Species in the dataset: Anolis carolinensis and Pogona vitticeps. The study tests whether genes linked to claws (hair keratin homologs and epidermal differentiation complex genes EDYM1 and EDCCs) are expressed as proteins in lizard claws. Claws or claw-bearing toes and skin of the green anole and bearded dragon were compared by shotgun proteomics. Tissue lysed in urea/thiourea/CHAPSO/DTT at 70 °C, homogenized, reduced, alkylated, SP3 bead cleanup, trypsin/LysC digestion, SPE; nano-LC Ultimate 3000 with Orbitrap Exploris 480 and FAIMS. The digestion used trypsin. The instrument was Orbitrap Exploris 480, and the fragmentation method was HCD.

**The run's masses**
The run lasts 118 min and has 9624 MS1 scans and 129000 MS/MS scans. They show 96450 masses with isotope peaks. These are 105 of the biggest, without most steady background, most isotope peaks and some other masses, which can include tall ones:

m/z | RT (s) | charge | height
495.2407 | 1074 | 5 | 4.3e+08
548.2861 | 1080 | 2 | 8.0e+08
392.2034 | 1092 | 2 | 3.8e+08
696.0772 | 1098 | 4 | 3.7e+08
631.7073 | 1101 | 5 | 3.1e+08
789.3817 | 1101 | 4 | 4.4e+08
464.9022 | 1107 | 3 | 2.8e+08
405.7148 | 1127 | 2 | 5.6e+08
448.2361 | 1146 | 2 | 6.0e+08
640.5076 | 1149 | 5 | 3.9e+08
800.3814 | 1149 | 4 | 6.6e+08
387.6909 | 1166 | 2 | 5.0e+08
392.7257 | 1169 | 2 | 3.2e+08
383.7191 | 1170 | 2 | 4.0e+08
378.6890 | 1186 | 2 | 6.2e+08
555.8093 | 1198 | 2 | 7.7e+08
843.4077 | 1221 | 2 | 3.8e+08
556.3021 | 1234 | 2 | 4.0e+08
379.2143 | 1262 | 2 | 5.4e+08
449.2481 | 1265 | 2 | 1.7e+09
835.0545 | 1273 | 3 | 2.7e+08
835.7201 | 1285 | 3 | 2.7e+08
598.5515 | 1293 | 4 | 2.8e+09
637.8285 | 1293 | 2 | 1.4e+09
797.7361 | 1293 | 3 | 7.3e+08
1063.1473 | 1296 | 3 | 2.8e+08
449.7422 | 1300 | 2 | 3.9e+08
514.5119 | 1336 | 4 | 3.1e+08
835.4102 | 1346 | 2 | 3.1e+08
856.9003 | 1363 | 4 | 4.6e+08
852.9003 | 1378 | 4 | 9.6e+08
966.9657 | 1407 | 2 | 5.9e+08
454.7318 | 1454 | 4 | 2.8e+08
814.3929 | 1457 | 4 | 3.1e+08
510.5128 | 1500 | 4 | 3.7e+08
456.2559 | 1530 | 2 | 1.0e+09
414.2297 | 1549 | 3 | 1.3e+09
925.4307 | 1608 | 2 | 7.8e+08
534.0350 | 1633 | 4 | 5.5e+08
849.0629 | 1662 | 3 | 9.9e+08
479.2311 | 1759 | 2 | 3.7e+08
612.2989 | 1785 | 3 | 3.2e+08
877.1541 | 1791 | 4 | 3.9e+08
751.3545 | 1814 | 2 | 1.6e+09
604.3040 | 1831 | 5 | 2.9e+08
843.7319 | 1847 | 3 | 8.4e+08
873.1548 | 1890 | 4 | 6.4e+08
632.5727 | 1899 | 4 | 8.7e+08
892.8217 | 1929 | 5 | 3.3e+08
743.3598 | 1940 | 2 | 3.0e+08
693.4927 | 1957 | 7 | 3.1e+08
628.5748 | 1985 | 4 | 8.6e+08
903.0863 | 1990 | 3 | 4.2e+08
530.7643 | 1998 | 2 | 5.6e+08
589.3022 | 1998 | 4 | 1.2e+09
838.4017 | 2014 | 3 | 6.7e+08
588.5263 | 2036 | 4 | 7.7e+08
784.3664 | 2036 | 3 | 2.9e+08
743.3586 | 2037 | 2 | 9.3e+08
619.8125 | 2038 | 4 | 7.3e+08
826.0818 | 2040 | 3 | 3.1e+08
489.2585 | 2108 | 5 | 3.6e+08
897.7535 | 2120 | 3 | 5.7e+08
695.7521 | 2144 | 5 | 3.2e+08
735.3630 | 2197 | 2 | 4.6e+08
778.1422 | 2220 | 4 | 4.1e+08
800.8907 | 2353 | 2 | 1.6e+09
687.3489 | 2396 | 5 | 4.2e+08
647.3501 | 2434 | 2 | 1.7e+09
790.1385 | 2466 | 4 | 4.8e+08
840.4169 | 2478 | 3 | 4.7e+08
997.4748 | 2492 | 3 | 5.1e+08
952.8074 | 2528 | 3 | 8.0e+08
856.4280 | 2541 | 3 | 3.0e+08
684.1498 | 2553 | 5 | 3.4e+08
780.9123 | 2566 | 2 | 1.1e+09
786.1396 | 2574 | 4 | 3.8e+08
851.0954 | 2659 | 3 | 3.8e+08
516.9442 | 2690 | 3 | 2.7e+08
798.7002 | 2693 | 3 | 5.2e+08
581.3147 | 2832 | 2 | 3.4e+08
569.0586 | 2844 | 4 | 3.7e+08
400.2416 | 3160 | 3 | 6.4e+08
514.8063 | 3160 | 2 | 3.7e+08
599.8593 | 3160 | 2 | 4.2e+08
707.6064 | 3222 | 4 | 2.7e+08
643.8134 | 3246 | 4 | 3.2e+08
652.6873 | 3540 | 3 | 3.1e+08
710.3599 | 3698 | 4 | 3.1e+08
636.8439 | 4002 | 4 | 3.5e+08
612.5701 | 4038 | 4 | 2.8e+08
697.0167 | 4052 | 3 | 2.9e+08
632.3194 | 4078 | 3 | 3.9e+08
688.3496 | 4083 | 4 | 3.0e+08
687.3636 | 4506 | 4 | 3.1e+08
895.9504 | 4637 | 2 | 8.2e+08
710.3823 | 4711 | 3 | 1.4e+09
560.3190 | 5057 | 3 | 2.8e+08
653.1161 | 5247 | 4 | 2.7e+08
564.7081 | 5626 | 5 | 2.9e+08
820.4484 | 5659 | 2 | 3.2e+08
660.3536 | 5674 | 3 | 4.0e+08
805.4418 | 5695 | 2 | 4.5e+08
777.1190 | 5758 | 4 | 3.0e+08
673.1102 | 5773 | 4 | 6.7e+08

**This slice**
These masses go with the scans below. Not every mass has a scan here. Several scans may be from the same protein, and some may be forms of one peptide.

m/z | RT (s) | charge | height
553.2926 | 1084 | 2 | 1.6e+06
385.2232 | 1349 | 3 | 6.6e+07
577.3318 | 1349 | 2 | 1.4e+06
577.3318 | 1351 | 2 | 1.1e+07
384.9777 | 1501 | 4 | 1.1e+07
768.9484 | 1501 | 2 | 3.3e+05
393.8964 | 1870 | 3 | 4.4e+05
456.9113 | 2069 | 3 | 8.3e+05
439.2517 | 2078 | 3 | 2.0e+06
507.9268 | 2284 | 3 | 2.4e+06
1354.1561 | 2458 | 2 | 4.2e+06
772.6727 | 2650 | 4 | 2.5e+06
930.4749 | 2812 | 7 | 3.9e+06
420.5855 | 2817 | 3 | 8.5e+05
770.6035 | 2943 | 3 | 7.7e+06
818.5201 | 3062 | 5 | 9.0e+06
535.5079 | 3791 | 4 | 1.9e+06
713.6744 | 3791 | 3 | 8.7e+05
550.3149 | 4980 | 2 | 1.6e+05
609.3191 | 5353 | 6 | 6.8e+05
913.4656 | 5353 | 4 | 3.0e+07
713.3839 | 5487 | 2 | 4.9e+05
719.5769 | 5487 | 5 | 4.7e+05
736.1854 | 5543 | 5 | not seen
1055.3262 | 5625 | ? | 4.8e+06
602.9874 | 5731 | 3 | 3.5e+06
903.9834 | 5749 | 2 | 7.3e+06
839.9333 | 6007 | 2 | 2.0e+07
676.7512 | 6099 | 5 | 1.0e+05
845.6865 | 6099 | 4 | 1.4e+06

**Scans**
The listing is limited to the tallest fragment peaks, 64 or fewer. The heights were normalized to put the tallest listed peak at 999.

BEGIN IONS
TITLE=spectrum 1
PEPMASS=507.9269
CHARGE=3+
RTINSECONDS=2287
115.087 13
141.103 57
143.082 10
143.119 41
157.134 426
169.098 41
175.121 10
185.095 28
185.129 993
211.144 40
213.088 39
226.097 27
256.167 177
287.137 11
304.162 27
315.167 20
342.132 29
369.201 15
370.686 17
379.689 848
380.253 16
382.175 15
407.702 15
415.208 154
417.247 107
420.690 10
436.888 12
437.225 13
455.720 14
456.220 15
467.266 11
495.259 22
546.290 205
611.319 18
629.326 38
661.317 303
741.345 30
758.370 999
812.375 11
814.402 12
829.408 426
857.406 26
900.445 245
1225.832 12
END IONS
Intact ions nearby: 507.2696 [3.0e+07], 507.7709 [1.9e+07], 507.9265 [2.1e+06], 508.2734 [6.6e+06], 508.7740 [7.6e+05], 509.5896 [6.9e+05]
Ion assignments: nothing assigned
Top hit: no reliable match
Part of the spectrum fits: LAAPDELRE, charge 2, m/z 507.27; its peaks: b2 185.129, b3 256.167, y2 304.162, y3 417.247, y4 546.290, y5 661.317, y6 758.370, y7 829.408, y8 900.445

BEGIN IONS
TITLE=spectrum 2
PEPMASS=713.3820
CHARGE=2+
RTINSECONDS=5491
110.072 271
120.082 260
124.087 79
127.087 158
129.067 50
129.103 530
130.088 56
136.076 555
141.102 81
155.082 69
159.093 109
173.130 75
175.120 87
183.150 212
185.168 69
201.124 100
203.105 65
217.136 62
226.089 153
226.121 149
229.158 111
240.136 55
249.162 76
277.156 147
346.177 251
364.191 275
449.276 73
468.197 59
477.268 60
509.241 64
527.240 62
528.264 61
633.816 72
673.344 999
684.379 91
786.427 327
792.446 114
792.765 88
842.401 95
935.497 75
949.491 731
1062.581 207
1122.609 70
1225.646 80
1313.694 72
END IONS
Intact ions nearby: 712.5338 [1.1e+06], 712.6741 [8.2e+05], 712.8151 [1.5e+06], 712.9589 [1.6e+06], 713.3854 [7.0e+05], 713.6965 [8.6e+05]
Ion assignments:
m/z 175.120: y1
m/z 673.344: y6
m/z 786.427: y7
m/z 949.491: y8
m/z 1062.581: y9
m/z 1225.646: y10
m/z 201.124: b2
m/z 364.191: b3
m/z 477.268: b4
m/z 346.177: b3-H2O
m/z 173.130: a2
m/z 449.276: a4
m/z 127.087: PG-CO internal
m/z 129.067: GA internal
m/z 155.082: PG internal
m/z 226.121: PGA internal
m/z 249.162: YL-CO internal
m/z 277.156: YL internal
m/z 136.076: immonium Y
m/z 159.093: immonium W
Top hit: ISYLYLPGAWSR (near certain)

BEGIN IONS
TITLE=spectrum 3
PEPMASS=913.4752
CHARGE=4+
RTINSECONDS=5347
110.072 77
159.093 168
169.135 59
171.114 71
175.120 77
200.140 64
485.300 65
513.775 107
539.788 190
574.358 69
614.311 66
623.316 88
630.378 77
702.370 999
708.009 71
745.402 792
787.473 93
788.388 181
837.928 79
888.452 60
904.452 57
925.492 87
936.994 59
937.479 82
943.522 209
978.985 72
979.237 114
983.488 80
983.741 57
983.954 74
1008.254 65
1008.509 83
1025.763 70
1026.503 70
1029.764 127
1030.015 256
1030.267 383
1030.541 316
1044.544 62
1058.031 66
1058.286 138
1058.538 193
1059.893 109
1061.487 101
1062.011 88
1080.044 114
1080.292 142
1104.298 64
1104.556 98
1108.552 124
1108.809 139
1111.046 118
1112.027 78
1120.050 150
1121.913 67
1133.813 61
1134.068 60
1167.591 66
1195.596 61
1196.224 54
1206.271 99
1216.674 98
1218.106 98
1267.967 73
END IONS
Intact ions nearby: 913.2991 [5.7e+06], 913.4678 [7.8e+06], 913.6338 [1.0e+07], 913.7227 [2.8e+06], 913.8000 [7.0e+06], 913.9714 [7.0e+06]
Ion assignments:
m/z 574.358: y6
m/z 787.473: y8
m/z 1216.674: y12
m/z 171.114: b2
m/z 983.488: b18++
m/z 1120.050: b21++
m/z 1218.106: b23++
m/z 1026.503: b29+++
m/z 888.452: b16-H2O++
m/z 1111.046: b21-H2O++
m/z 110.072: immonium H
m/z 159.093: immonium W
Top hit: LGIHPLSC[Carbamidomethyl]HGWIVGEHGDSSVPVWSGVNVAGVSLK (toss-up)

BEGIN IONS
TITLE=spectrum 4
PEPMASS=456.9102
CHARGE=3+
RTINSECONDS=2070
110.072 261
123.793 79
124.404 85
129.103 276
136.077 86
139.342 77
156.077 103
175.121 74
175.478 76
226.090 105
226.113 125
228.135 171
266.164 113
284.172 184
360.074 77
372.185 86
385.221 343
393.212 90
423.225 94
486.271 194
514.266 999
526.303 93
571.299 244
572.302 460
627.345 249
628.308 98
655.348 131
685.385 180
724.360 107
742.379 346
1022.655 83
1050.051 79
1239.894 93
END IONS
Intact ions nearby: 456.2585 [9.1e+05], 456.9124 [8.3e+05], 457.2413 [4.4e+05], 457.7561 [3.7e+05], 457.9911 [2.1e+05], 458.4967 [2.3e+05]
Ion assignments:
m/z 284.172: y2
m/z 526.303: y4
m/z 655.348: y5
m/z 742.379: y6
m/z 385.221: b3
m/z 514.266: b4
m/z 627.345: b5
m/z 129.103: y1-H2O
m/z 266.164: y2-H2O
m/z 724.360: y6-H2O
m/z 486.271: a4
m/z 110.072: immonium H
Top hit: RLDEISEELHK (near certain)

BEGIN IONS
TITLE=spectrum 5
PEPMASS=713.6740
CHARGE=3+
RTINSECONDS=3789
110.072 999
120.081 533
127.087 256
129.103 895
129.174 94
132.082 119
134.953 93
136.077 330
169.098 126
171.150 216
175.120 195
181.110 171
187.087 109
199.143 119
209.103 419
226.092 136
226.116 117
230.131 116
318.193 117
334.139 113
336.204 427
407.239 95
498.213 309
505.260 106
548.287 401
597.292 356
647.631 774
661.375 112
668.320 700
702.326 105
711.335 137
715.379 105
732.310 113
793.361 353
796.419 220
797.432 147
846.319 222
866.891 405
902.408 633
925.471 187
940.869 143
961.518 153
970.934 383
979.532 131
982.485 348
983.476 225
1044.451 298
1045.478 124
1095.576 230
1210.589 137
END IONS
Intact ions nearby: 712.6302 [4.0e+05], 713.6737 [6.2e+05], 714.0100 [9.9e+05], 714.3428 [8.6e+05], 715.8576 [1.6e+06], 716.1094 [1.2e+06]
Ion assignments:
m/z 175.120: y1
m/z 498.213: y3
m/z 597.292: y4
m/z 668.320: y5
m/z 796.419: y6
m/z 925.471: y7
m/z 982.485: y8
m/z 1095.576: y9
m/z 548.287: y9++
m/z 1210.589: y10
m/z 793.361: y13++
m/z 866.891: y14++
m/z 902.408: y15++
m/z 970.934: y16++
m/z 647.631: y16+++
m/z 199.143: b2
m/z 336.204: b3
m/z 407.239: b4
m/z 1044.451: b9
m/z 318.193: b3-H2O
m/z 171.150: a2
m/z 181.110: HA-CO internal
m/z 209.103: HA internal
m/z 334.139: AFD internal
m/z 110.072: immonium H
m/z 120.081: immonium F
m/z 136.077: immonium Y
Top hit: VVHAFDMEDLGEKAVYC[Carbamidomethyl]R (near certain)

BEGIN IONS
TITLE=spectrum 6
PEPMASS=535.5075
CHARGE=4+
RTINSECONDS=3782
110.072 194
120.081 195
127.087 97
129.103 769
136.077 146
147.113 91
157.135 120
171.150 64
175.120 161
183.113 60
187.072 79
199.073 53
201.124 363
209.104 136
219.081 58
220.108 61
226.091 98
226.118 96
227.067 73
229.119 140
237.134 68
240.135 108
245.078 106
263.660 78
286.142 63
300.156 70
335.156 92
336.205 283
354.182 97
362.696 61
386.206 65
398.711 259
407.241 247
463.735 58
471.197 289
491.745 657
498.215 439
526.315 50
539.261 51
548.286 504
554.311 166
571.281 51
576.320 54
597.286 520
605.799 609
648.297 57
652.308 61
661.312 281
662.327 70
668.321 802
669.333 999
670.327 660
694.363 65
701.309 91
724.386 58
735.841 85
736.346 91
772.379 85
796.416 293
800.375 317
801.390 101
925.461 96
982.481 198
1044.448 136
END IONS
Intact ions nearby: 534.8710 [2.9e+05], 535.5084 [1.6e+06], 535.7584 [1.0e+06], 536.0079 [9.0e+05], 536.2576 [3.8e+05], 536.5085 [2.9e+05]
Same neutral mass as scan 5, at another charge and at about the same time. The peaks in common include that scan's y1, y3, y4, y5, y6, y7, y8 and y9++.
Ion assignments:
m/z 175.120: y1
m/z 335.156: y2
m/z 498.215: y3
m/z 597.286: y4
m/z 668.321: y5
m/z 796.416: y6
m/z 398.711: y6++
m/z 925.461: y7
m/z 982.481: y8
m/z 491.745: y8++
m/z 548.286: y9++
m/z 605.799: y10++
m/z 670.327: y11++
m/z 735.841: y12++
m/z 336.205: b3
m/z 407.241: b4
m/z 554.311: b5
m/z 669.333: b6
m/z 800.375: b7
m/z 1044.448: b9
m/z 736.346: b13++
m/z 661.312: y11-H2O++
m/z 171.150: a2
m/z 526.315: a5
m/z 772.379: a7
m/z 187.072: GE internal
m/z 201.124: DL-CO internal
m/z 209.104: HA internal
m/z 227.067: ED-H2O internal
m/z 229.119: DL internal
m/z 237.134: VH internal
m/z 245.078: ED internal
m/z 286.142: DLG internal
m/z 300.156: LGE internal
m/z 386.206: GEKA internal
m/z 471.197: HAFD internal
m/z 110.072: immonium H
m/z 120.081: immonium F
m/z 136.077: immonium Y
Top hit: VVHAFDMEDLGEKAVYC[Carbamidomethyl]R (near certain)

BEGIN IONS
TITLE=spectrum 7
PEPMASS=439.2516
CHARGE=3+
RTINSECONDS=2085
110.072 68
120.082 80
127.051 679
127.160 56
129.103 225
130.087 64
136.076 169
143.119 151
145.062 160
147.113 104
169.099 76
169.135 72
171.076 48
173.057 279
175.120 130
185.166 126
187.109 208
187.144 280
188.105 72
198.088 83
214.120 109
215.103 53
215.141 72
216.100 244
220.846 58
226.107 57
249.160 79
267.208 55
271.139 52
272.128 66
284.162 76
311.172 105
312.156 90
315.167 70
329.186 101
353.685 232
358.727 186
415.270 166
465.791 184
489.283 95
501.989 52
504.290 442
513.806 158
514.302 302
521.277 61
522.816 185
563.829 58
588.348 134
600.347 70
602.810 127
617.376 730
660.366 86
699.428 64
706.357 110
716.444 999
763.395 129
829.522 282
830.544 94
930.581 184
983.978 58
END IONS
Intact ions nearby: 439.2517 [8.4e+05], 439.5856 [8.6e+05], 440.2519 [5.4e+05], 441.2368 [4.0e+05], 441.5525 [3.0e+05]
Ion assignments:
m/z 147.113: y1
m/z 504.290: y4
m/z 617.376: y5
m/z 716.444: y6
m/z 358.727: y6++
m/z 829.522: y7
m/z 415.270: y7++
m/z 930.581: y8
m/z 465.791: y8++
m/z 522.816: y9++
m/z 173.057: b2
m/z 272.128: b3
m/z 129.103: y1-H2O
m/z 130.087: y1-NH3
m/z 600.347: y5-NH3
m/z 699.428: y6-NH3
m/z 513.806: y9-H2O++
m/z 514.302: y9-NH3++
m/z 563.829: y10-NH3++
m/z 145.062: a2
m/z 187.109: DV-CO internal
m/z 187.144: TI-CO internal
m/z 188.105: NT-CO internal
m/z 198.088: NT-H2O internal
m/z 214.120: VN internal
m/z 215.103: DV internal
m/z 215.141: TI internal
m/z 216.100: NT internal
m/z 311.172: NTI-H2O internal
m/z 315.167: VNT internal
m/z 329.186: NTI internal
Top hit: GDVNTIVLNSRK (near certain)

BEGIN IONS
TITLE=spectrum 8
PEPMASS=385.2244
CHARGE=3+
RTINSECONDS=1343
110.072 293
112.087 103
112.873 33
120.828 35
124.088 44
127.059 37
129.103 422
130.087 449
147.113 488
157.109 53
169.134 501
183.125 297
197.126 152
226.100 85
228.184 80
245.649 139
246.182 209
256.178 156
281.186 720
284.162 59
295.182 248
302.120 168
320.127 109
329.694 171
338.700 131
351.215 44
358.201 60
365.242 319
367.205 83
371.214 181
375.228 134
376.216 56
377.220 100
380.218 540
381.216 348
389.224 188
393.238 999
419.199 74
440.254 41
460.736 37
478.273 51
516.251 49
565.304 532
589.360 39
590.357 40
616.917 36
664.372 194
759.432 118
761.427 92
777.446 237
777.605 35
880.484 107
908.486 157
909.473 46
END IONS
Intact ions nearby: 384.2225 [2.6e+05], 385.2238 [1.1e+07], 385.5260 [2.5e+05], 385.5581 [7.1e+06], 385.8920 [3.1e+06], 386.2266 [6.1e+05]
Ion assignments:
m/z 147.113: y1
m/z 246.182: y2
m/z 377.220: y3
m/z 478.273: y4
m/z 565.304: y5
m/z 664.372: y6
m/z 761.427: y7
m/z 381.216: y7++
m/z 256.178: b2
m/z 393.238: b3
m/z 245.649: b4++
m/z 589.360: b5
m/z 295.182: b5++
m/z 338.700: b6++
m/z 777.446: b7
m/z 389.224: b7++
m/z 908.486: b8
m/z 129.103: y1-H2O
m/z 130.087: y1-NH3
m/z 880.484: y8-H2O
m/z 375.228: b3-H2O
m/z 329.694: b6-H2O++
m/z 759.432: b7-H2O
m/z 380.218: b7-H2O++
m/z 228.184: a2
m/z 365.242: a3
m/z 284.162: PVS internal
m/z 302.120: STM-H2O internal
m/z 320.127: STM internal
m/z 419.199: VSTM internal
m/z 516.251: PVSTM internal
m/z 110.072: immonium H
m/z 112.087: immonium R-NH3
Top hit: RVHPVSTMVK (near certain)

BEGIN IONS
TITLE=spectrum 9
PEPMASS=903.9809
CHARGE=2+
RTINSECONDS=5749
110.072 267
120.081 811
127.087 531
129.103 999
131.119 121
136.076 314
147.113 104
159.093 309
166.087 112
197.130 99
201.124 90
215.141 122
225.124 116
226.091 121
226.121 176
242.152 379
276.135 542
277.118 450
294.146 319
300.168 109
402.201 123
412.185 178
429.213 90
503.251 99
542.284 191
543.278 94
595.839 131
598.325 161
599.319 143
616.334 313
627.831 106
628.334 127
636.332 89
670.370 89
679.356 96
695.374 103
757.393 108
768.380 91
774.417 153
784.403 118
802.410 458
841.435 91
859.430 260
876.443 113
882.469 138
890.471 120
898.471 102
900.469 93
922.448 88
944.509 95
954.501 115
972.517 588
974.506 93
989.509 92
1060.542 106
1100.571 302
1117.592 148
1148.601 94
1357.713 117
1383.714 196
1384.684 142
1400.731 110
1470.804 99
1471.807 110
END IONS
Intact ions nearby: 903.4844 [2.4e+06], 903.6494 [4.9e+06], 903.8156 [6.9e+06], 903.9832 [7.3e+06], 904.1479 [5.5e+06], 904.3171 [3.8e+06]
Ion assignments:
m/z 166.087: y1
m/z 294.146: y2
m/z 402.201: b4
m/z 503.251: b5
m/z 616.334: b6
m/z 802.410: b7
m/z 859.430: b8
m/z 972.517: b9
m/z 1100.571: b10
m/z 636.332: b11++
m/z 1400.731: b12
m/z 757.393: b13++
m/z 276.135: y2-H2O
m/z 277.118: y2-NH3
m/z 598.325: b6-H2O
m/z 784.403: b7-H2O
m/z 841.435: b8-H2O
m/z 954.501: b9-H2O
m/z 542.284: b10-NH3++
m/z 627.831: b11-NH3++
m/z 1383.714: b12-NH3
m/z 774.417: a7
m/z 197.130: TL-H2O internal
m/z 215.141: TL internal
m/z 242.152: IQ internal
m/z 300.168: QK[Carbamyl] internal
m/z 429.213: QK[Carbamyl]E internal
m/z 120.081: immonium F
m/z 159.093: immonium W
m/z 628.334: b11-NH3++ 13C
Top hit: KSADTLWGIQK[Carbamyl]ELQF (very likely)

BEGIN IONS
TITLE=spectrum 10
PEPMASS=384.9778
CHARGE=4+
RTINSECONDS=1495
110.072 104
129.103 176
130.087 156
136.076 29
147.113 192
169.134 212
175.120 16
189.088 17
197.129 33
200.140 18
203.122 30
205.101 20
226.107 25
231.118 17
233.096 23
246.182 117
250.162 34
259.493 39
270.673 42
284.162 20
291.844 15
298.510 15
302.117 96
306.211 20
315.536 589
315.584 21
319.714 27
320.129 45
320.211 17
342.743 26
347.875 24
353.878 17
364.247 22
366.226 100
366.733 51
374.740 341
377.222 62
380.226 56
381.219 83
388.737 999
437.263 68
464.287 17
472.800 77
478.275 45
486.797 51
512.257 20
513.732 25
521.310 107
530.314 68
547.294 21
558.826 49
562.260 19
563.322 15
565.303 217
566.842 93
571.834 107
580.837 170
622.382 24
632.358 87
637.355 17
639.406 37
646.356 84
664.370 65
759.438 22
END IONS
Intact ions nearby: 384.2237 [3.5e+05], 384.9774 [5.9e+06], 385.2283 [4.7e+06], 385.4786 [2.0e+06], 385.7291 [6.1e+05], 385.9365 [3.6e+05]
Against scan 8, this peptide measures about 383.23 Da heavier. Recurring here: that scan's y1, y2, y3, y4, y5, y6 and y7++. Shifted by that mass, divided by the ion's charge: scan 8's b2 to 639.406 (b5 here), b4++ to 437.263 (b7++ here), b5++ to 486.797 (b8++ here), b6++ to 530.314 (b9++ here), b7++ to 580.837 (b10++ here).
Ion assignments:
m/z 147.113: y1
m/z 246.182: y2
m/z 377.222: y3
m/z 478.275: y4
m/z 565.303: y5
m/z 664.370: y6
m/z 381.219: y7++
m/z 270.673: b4++
m/z 639.406: b5
m/z 320.211: b5++
m/z 388.737: b6++
m/z 259.493: b6+++
m/z 437.263: b7++
m/z 291.844: b7+++
m/z 486.797: b8++
m/z 530.314: b9++
m/z 353.878: b9+++
m/z 580.837: b10++
m/z 646.356: b11++
m/z 129.103: y1-H2O
m/z 130.087: y1-NH3
m/z 547.294: y5-H2O
m/z 366.226: b3-H2O
m/z 622.382: b5-NH3
m/z 759.438: b6-NH3
m/z 380.226: b6-NH3++
m/z 521.310: b9-H2O++
m/z 571.834: b10-H2O++
m/z 637.355: b11-H2O++
m/z 200.140: a2
m/z 169.134: PV-CO internal
m/z 189.088: ST internal
m/z 197.129: PV internal
m/z 203.122: MV-CO internal
m/z 205.101: TM-CO internal
m/z 231.118: MV internal
m/z 233.096: TM internal
m/z 284.162: PVS internal
m/z 302.117: STM-H2O internal
m/z 320.129: STM internal
m/z 110.072: immonium H
Top hit: NLRRVHPVSTMVK (near certain)

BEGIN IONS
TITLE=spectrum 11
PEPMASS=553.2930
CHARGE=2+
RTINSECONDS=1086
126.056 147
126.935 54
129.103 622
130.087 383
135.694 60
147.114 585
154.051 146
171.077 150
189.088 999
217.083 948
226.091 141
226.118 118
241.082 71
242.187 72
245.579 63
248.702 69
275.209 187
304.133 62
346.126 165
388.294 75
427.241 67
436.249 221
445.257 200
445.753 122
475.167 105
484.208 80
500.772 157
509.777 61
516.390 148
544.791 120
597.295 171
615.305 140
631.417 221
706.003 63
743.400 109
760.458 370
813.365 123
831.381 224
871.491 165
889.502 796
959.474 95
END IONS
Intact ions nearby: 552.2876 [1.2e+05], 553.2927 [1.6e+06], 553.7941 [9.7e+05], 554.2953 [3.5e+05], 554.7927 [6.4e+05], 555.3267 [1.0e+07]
Ion assignments:
m/z 147.114: y1
m/z 275.209: y2
m/z 388.294: y3
m/z 516.390: y4
m/z 631.417: y5
m/z 760.458: y6
m/z 889.502: y7
m/z 445.257: y7++
m/z 509.777: y8++
m/z 217.083: b2
m/z 346.126: b3
m/z 475.167: b4
m/z 831.381: b7
m/z 959.474: b8
m/z 129.103: y1-H2O
m/z 130.087: y1-NH3
m/z 871.491: y7-H2O
m/z 436.249: y7-H2O++
m/z 500.772: y8-H2O++
m/z 813.365: b7-H2O
m/z 189.088: a2
m/z 242.187: KL internal
Top hit: SEEEDKLKK (near certain)

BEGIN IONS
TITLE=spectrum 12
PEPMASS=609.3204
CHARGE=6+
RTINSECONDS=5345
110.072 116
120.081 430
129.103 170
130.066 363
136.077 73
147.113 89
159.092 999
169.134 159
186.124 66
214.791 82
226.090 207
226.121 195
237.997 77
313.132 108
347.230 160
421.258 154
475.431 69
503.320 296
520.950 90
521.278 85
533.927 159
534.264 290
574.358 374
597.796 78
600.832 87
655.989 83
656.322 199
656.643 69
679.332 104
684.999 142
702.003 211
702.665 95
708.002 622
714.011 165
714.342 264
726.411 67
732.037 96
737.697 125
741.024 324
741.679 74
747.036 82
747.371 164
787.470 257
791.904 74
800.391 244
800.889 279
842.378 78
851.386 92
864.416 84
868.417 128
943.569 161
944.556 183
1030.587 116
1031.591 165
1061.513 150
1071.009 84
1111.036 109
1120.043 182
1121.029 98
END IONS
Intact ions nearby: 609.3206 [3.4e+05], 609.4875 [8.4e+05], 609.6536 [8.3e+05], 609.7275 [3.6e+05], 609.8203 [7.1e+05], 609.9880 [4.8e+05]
Ion assignments:
m/z 147.113: y1
m/z 347.230: y3
m/z 503.320: y5
m/z 574.358: y6
m/z 787.470: y8
m/z 943.569: y10
m/z 1030.587: y11
m/z 421.258: b4
m/z 655.989: b18+++
m/z 684.999: b19+++
m/z 714.011: b20+++
m/z 1120.043: b21++
m/z 747.036: b21+++
m/z 129.103: y1-H2O
m/z 1061.513: b20-H2O++
m/z 1111.036: b21-H2O++
m/z 110.072: immonium H
m/z 159.092: immonium W
m/z 714.342: b20+++ 13C
m/z 747.371: b21+++ 13C
Top hit: LGIHPLSC[Carbamidomethyl]HGWIVGEHGDSSVPVWSGVNVAGVSLK (very likely)

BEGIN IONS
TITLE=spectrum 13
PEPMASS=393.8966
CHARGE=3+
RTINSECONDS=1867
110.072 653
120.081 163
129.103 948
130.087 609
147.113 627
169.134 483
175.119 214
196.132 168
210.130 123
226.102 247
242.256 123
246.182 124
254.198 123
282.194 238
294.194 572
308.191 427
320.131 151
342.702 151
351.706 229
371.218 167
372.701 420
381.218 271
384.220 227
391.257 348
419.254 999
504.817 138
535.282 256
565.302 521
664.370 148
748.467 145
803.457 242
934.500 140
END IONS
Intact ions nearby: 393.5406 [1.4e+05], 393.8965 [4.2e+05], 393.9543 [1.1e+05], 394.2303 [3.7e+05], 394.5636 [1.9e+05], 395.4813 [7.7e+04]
Against scan 8, the neutral mass is about 26.02 Da heavier. Shared peaks include that scan's y1, y2, y5, y6 and y7++. Shifted by that mass, divided by the ion's charge: scan 8's b2 to 282.194, b3 to 419.254, b5++ to 308.191, b6++ to 351.706, b7 to 803.457.
Ion assignments:
m/z 147.113: y1
m/z 246.182: y2
m/z 565.302: y5
m/z 664.370: y6
m/z 381.218: y7++
m/z 282.194: b2
m/z 419.254: b3
m/z 210.130: b3++
m/z 308.191: b5++
m/z 351.706: b6++
m/z 803.457: b7
m/z 934.500: b8
m/z 129.103: y1-H2O
m/z 130.087: y1-NH3
m/z 372.701: y7-NH3++
m/z 342.702: b6-H2O++
m/z 254.198: a2
m/z 391.257: a3
m/z 320.131: STM internal
m/z 110.072: immonium H
Top hit: [Delta:H(2)C(2)]-RVHPVSTMVK (very likely)

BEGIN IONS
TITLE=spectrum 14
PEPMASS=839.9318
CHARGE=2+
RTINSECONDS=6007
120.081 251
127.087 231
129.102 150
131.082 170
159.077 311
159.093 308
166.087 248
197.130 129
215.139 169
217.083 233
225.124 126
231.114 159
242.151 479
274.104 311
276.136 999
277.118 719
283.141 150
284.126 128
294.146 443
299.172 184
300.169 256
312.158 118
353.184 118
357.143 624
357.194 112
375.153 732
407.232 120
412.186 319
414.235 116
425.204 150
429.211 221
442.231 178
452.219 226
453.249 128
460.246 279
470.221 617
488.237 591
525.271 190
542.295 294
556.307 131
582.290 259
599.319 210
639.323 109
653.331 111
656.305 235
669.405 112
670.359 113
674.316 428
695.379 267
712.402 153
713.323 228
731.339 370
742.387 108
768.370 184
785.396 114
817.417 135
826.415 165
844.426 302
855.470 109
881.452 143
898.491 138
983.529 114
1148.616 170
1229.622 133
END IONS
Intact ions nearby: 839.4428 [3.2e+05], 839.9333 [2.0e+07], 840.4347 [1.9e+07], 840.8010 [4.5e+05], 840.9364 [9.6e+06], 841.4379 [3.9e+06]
Against scan 9, the neutral mass is about 128.10 Da lighter. The peaks in common include that scan's y1 and y2. Shifted by that mass: that scan's b4 to 274.104 (b3 here), b5 to 375.153 (b4 here), b6 to 488.237 (b5 here), b7 to 674.316 (b6 here), b8 to 731.339 (b7 here).
Ion assignments:
m/z 166.087: y1
m/z 294.146: y2
m/z 407.232: y3
m/z 159.077: b2
m/z 274.104: b3
m/z 375.153: b4
m/z 488.237: b5
m/z 674.316: b6
m/z 731.339: b7
m/z 844.426: b8
m/z 276.136: y2-H2O
m/z 277.118: y2-NH3
m/z 817.417: y6-H2O
m/z 357.143: b4-H2O
m/z 656.305: b6-H2O
m/z 713.323: b7-H2O
m/z 826.415: b8-H2O
m/z 131.082: a2
m/z 460.246: a5
m/z 197.130: TL-H2O internal
m/z 215.139: TL internal
m/z 217.083: DT internal
m/z 242.151: IQ internal
m/z 299.172: GIQ internal
m/z 300.169: LW internal
m/z 357.194: LWG internal
m/z 414.235: K[Carbamyl]EL internal
m/z 429.211: QK[Carbamyl]E internal
m/z 542.295: IQK[Carbamyl]E internal
m/z 120.081: immonium F
m/z 159.093: immonium W
Top hit: SADTLWGIQK[Carbamyl]ELQF (very likely)

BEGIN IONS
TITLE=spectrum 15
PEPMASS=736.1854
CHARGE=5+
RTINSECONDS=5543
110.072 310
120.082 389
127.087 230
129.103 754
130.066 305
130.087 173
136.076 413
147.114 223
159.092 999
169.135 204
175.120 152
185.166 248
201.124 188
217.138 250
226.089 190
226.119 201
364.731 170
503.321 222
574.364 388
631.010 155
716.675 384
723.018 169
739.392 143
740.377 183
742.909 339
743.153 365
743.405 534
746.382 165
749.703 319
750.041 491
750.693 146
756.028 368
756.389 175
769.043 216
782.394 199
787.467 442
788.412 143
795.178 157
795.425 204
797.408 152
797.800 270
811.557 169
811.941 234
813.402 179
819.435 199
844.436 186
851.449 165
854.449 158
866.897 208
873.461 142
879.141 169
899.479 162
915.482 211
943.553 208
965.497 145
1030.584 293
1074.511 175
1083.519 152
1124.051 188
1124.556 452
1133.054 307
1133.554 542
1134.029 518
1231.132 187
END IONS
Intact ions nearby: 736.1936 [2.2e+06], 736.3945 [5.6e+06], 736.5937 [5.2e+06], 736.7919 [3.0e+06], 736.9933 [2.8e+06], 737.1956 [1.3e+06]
Ion assignments: nothing assigned
Top hit: unassigned

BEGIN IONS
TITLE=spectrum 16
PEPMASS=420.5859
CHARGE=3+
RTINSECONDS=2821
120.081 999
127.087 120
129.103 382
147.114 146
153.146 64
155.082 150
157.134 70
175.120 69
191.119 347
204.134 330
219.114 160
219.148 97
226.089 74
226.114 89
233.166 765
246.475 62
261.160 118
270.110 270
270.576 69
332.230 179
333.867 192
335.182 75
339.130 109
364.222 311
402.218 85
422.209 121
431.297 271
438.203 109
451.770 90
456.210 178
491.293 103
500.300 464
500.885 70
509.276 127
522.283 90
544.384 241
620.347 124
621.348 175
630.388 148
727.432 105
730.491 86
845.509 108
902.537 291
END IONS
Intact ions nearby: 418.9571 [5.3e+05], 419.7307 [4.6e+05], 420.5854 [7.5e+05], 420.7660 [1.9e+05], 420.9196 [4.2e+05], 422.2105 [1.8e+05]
Ion assignments:
m/z 147.114: y1
m/z 204.134: y2
m/z 332.230: y3
m/z 431.297: y4
m/z 544.384: y5
m/z 730.491: y7
m/z 845.509: y8
m/z 902.537: y9
m/z 451.770: y9++
m/z 500.300: y10++
m/z 333.867: y10+++
m/z 261.160: b2
m/z 129.103: y1-H2O
m/z 491.293: y10-H2O++
m/z 233.166: a2
m/z 127.087: PG-CO internal
m/z 155.082: PG internal
m/z 270.110: PGD internal
m/z 456.210: PGDSV internal
m/z 120.081: immonium F
Top hit: IFPGDSVIVKGK (near certain)

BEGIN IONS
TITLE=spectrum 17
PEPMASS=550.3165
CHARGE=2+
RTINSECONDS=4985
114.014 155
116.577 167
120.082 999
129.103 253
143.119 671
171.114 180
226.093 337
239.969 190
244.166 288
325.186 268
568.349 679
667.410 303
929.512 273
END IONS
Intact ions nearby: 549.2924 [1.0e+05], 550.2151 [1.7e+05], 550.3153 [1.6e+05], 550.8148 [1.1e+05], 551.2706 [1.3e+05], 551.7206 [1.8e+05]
Ion assignments:
m/z 244.166: y2
m/z 568.349: y5
m/z 667.410: y6
m/z 929.512: y8
m/z 171.114: b2
m/z 129.103: y1-H2O
m/z 143.119: a2
m/z 325.186: PNL internal
m/z 120.082: immonium F
Top hit: GLFDVPNLPK (very likely)

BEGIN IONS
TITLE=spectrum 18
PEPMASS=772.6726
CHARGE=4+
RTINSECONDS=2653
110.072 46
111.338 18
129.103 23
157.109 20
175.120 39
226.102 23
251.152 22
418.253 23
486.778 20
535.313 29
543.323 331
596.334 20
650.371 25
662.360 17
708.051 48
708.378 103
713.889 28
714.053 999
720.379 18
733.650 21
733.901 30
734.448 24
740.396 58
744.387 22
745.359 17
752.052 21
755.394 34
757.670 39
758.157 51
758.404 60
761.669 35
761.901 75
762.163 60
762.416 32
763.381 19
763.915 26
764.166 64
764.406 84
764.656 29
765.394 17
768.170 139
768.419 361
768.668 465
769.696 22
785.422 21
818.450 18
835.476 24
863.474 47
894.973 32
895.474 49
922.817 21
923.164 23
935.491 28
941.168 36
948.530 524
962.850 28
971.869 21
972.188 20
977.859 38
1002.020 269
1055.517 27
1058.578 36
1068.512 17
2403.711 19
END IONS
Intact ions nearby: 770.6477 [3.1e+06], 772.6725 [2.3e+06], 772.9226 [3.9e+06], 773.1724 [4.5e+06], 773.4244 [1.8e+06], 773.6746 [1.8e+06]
Ion assignments: nothing assigned
Top hit: none found

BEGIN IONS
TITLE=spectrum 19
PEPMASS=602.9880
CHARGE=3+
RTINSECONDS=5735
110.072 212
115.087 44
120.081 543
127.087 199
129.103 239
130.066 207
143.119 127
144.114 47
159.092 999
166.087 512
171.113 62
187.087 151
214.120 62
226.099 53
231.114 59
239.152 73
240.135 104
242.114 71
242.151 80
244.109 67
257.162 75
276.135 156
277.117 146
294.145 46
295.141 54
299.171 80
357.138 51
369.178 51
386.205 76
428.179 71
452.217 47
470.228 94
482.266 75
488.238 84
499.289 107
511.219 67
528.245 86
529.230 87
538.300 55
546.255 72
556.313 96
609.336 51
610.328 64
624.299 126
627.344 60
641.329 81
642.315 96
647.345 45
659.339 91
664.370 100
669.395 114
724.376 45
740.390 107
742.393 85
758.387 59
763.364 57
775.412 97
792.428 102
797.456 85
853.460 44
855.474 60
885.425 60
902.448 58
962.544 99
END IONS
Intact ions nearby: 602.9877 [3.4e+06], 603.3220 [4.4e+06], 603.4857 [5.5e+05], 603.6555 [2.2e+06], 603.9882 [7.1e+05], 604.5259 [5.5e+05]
Ion assignments:
m/z 166.087: y1
m/z 294.145: y2
m/z 664.370: y5
m/z 792.428: y6
m/z 546.255: b5
m/z 659.339: b6
m/z 902.448: b8
m/z 276.135: y2-H2O
m/z 277.117: y2-NH3
m/z 647.345: y5-NH3
m/z 242.114: b2-NH3
m/z 428.179: b4-NH3
m/z 528.245: b5-H2O
m/z 529.230: b5-NH3
m/z 641.329: b6-H2O
m/z 642.315: b6-NH3
m/z 627.344: b11-H2O++
m/z 144.114: a1
m/z 143.119: GI-CO internal
m/z 171.113: GI internal
m/z 242.151: IQ internal
m/z 244.109: WG internal
m/z 257.162: QK internal
m/z 299.171: GIQ internal
m/z 386.205: QKE internal
m/z 499.289: IQKE internal
m/z 120.081: immonium F
m/z 159.092: immonium W
Top hit: [Carbamyl]-KSADTLWGIQKELQF (toss-up) or K[Carbamyl]SADTLWGIQKELQF (long shot)
The peaks do not settle the modification site.

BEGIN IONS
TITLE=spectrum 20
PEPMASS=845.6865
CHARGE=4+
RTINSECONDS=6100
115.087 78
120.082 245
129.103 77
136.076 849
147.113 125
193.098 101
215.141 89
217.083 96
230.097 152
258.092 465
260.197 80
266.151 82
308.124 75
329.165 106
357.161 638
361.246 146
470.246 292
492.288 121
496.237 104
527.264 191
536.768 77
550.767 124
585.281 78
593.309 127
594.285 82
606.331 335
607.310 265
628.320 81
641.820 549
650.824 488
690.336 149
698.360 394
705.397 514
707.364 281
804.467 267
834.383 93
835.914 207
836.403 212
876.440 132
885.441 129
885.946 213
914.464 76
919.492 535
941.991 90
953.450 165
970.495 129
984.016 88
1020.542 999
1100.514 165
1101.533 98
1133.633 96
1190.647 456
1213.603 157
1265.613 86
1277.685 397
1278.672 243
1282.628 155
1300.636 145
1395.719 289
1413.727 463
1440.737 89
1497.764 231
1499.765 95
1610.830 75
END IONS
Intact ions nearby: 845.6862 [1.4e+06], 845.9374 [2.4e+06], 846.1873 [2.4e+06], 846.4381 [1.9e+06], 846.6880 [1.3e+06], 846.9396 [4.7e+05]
Ion assignments:
m/z 147.113: y1
m/z 260.197: y2
m/z 361.246: y3
m/z 492.288: y4
m/z 606.331: y5
m/z 705.397: y6
m/z 804.467: y7
m/z 919.492: y8
m/z 1020.542: y9
m/z 1133.633: y10
m/z 1190.647: y11
m/z 1277.685: y12
m/z 1440.737: y13
m/z 1497.764: y14
m/z 1610.830: y15
m/z 984.016: y18++
m/z 496.237: b5
m/z 953.450: b9
m/z 1100.514: b10
m/z 550.767: b10++
m/z 1213.603: b11
m/z 607.310: b11++
m/z 1300.636: b12
m/z 650.824: b12++
m/z 1413.727: b13
m/z 707.364: b13++
m/z 835.914: b15++
m/z 885.441: b16++
m/z 941.991: b17++
m/z 628.320: b17+++
m/z 970.495: b18++
m/z 129.103: y1-H2O
m/z 1282.628: b12-H2O
m/z 641.820: b12-H2O++
m/z 1395.719: b13-H2O
m/z 698.360: b13-H2O++
m/z 876.440: b16-H2O++
m/z 215.141: IT internal
m/z 217.083: TD internal
m/z 230.097: PC[Carbamidomethyl]-CO internal
m/z 258.092: PC[Carbamidomethyl] internal
m/z 308.124: GYS internal
m/z 357.161: PC[Carbamidomethyl]V internal
m/z 470.246: IPC[Carbamidomethyl]V internal
m/z 527.264: PC[Carbamidomethyl]VLG internal
m/z 120.082: immonium F
m/z 136.076: immonium Y
m/z 885.946: b16++ 13C
Top hit: GMHGIKDDVFLSIPC[Carbamidomethyl]VLGYSGITDVVNMTLK (near certain)

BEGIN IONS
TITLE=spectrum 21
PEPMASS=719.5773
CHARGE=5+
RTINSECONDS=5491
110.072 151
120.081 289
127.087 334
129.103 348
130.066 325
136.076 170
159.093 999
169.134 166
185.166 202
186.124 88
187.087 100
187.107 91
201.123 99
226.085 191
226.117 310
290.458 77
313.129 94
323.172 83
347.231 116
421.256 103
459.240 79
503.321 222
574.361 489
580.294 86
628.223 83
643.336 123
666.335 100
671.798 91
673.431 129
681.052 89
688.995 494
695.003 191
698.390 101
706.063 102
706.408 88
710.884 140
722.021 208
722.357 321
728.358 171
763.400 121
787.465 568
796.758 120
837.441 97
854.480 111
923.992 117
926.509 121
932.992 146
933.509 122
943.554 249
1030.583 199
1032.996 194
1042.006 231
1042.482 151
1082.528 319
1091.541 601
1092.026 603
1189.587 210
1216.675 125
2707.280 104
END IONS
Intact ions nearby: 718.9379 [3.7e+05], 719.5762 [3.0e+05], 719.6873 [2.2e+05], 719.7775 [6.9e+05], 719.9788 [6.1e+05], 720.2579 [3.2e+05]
Compared with scan 12, the neutral mass is about 57.03 Da lighter. The peaks in common include that scan's b4, y3, y5, y6, y8, y10 and y11. Moved by the same mass, divided by the ion's charge: scan 12's b20+++ to 695.003, b21++ to 1091.541.
Ion assignments:
m/z 347.231: y3
m/z 503.321: y5
m/z 574.361: y6
m/z 673.431: y7
m/z 787.465: y8
m/z 943.554: y10
m/z 1030.583: y11
m/z 1216.675: y12
m/z 421.256: b4
m/z 1042.006: b20++
m/z 695.003: b20+++
m/z 1091.541: b21++
m/z 1189.587: b23++
m/z 129.103: y1-H2O
m/z 698.390: y14-NH3++
m/z 1032.996: b20-H2O++
m/z 1082.528: b21-H2O++
m/z 187.107: SV internal
m/z 201.123: LS internal
m/z 110.072: immonium H
m/z 159.093: immonium W
Top hit: LGIHPLSCHGWIVGEHGDSSVPVWSGVNVAGVSLK (very likely)

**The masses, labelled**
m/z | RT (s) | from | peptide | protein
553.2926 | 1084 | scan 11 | SEEEDKLKK | L-lactate dehydrogenase (A0A6J0V0Z8)
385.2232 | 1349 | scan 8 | RVHPVSTMVK | L-lactate dehydrogenase (A0A6J0V0Z8)
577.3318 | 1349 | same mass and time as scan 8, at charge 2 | RVHPVSTMVK | L-lactate dehydrogenase (A0A6J0V0Z8)
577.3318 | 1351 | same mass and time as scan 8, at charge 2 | RVHPVSTMVK | L-lactate dehydrogenase (A0A6J0V0Z8)
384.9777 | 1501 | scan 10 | NLRRVHPVSTMVK | L-lactate dehydrogenase (A0A6J0V0Z8)
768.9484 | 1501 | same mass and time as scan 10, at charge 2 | NLRRVHPVSTMVK | L-lactate dehydrogenase (A0A6J0V0Z8)
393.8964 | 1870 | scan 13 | [Delta:H(2)C(2)]-RVHPVSTMVK | L-lactate dehydrogenase (A0A6J0V0Z8)
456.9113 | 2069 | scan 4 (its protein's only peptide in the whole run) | RLDEISEELHK | RRBP1 (rests on one peptide)
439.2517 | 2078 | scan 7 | GDVNTIVLNSRK | Galectin (A0A6J0UNS3)
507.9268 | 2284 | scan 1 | unknown | -
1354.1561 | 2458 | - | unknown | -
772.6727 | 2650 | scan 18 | unknown | -
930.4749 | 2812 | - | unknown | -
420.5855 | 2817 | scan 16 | IFPGDSVIVKGK | Galectin (A0A6J0UNS3)
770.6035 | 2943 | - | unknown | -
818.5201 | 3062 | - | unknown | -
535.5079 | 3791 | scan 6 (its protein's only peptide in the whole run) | VVHAFDMEDLGEKAVYC[Carbamidomethyl]R | CISD1 (rests on one peptide)
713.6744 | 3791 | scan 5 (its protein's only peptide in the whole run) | VVHAFDMEDLGEKAVYC[Carbamidomethyl]R | CISD1 (rests on one peptide)
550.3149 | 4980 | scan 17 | GLFDVPNLPK | PAPLN
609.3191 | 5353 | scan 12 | LGIHPLSC[Carbamidomethyl]HGWIVGEHGDSSVPVWSGVNVAGVSLK | L-lactate dehydrogenase (A0A6J0V0Z8)
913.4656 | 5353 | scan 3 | LGIHPLSC[Carbamidomethyl]HGWIVGEHGDSSVPVWSGVNVAGVSLK (uncertain) | L-lactate dehydrogenase (A0A6J0V0Z8), if the peptide is right
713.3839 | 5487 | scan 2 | ISYLYLPGAWSR | PAPLN
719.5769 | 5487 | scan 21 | LGIHPLSCHGWIVGEHGDSSVPVWSGVNVAGVSLK | L-lactate dehydrogenase (A0A6J0V0Z8)
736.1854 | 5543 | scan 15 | unknown | -
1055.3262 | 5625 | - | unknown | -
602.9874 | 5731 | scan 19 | [Carbamyl]-KSADTLWGIQKELQF (uncertain) | L-lactate dehydrogenase (A0A6J0V0Z8), if the peptide is right
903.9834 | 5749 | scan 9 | KSADTLWGIQK[Carbamyl]ELQF | L-lactate dehydrogenase (A0A6J0V0Z8)
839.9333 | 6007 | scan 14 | SADTLWGIQK[Carbamyl]ELQF | L-lactate dehydrogenase (A0A6J0V0Z8)
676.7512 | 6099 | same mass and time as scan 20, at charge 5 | GMHGIKDDVFLSIPC[Carbamidomethyl]VLGYSGITDVVNMTLK | L-lactate dehydrogenase (A0A6J0V0Z8)
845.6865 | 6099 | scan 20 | GMHGIKDDVFLSIPC[Carbamidomethyl]VLGYSGITDVVNMTLK | L-lactate dehydrogenase (A0A6J0V0Z8)

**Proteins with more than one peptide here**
- Scans 2 and 17: 2 peptides of Papilin isoform X1 (PAPLN, A0A6J0UYU1). These scans cover residues 188-197 and 367-378 of its 1351 residues.
- Scans 7 and 16: 2 peptides of Galectin (LOC110085260, A0A6J0UNS3). These scans cover residues 12-23 and 54-65 of its 135 residues.
- Scans 8, 9, 10, 11, 12, 13, 14, 20 and 21: 7 peptides of L-lactate dehydrogenase (LOC110088549, A0A6J0V0Z8). These scans cover residues 178-212 and 266-332 of its 332 residues. Scans 3 and 19 may belong here too.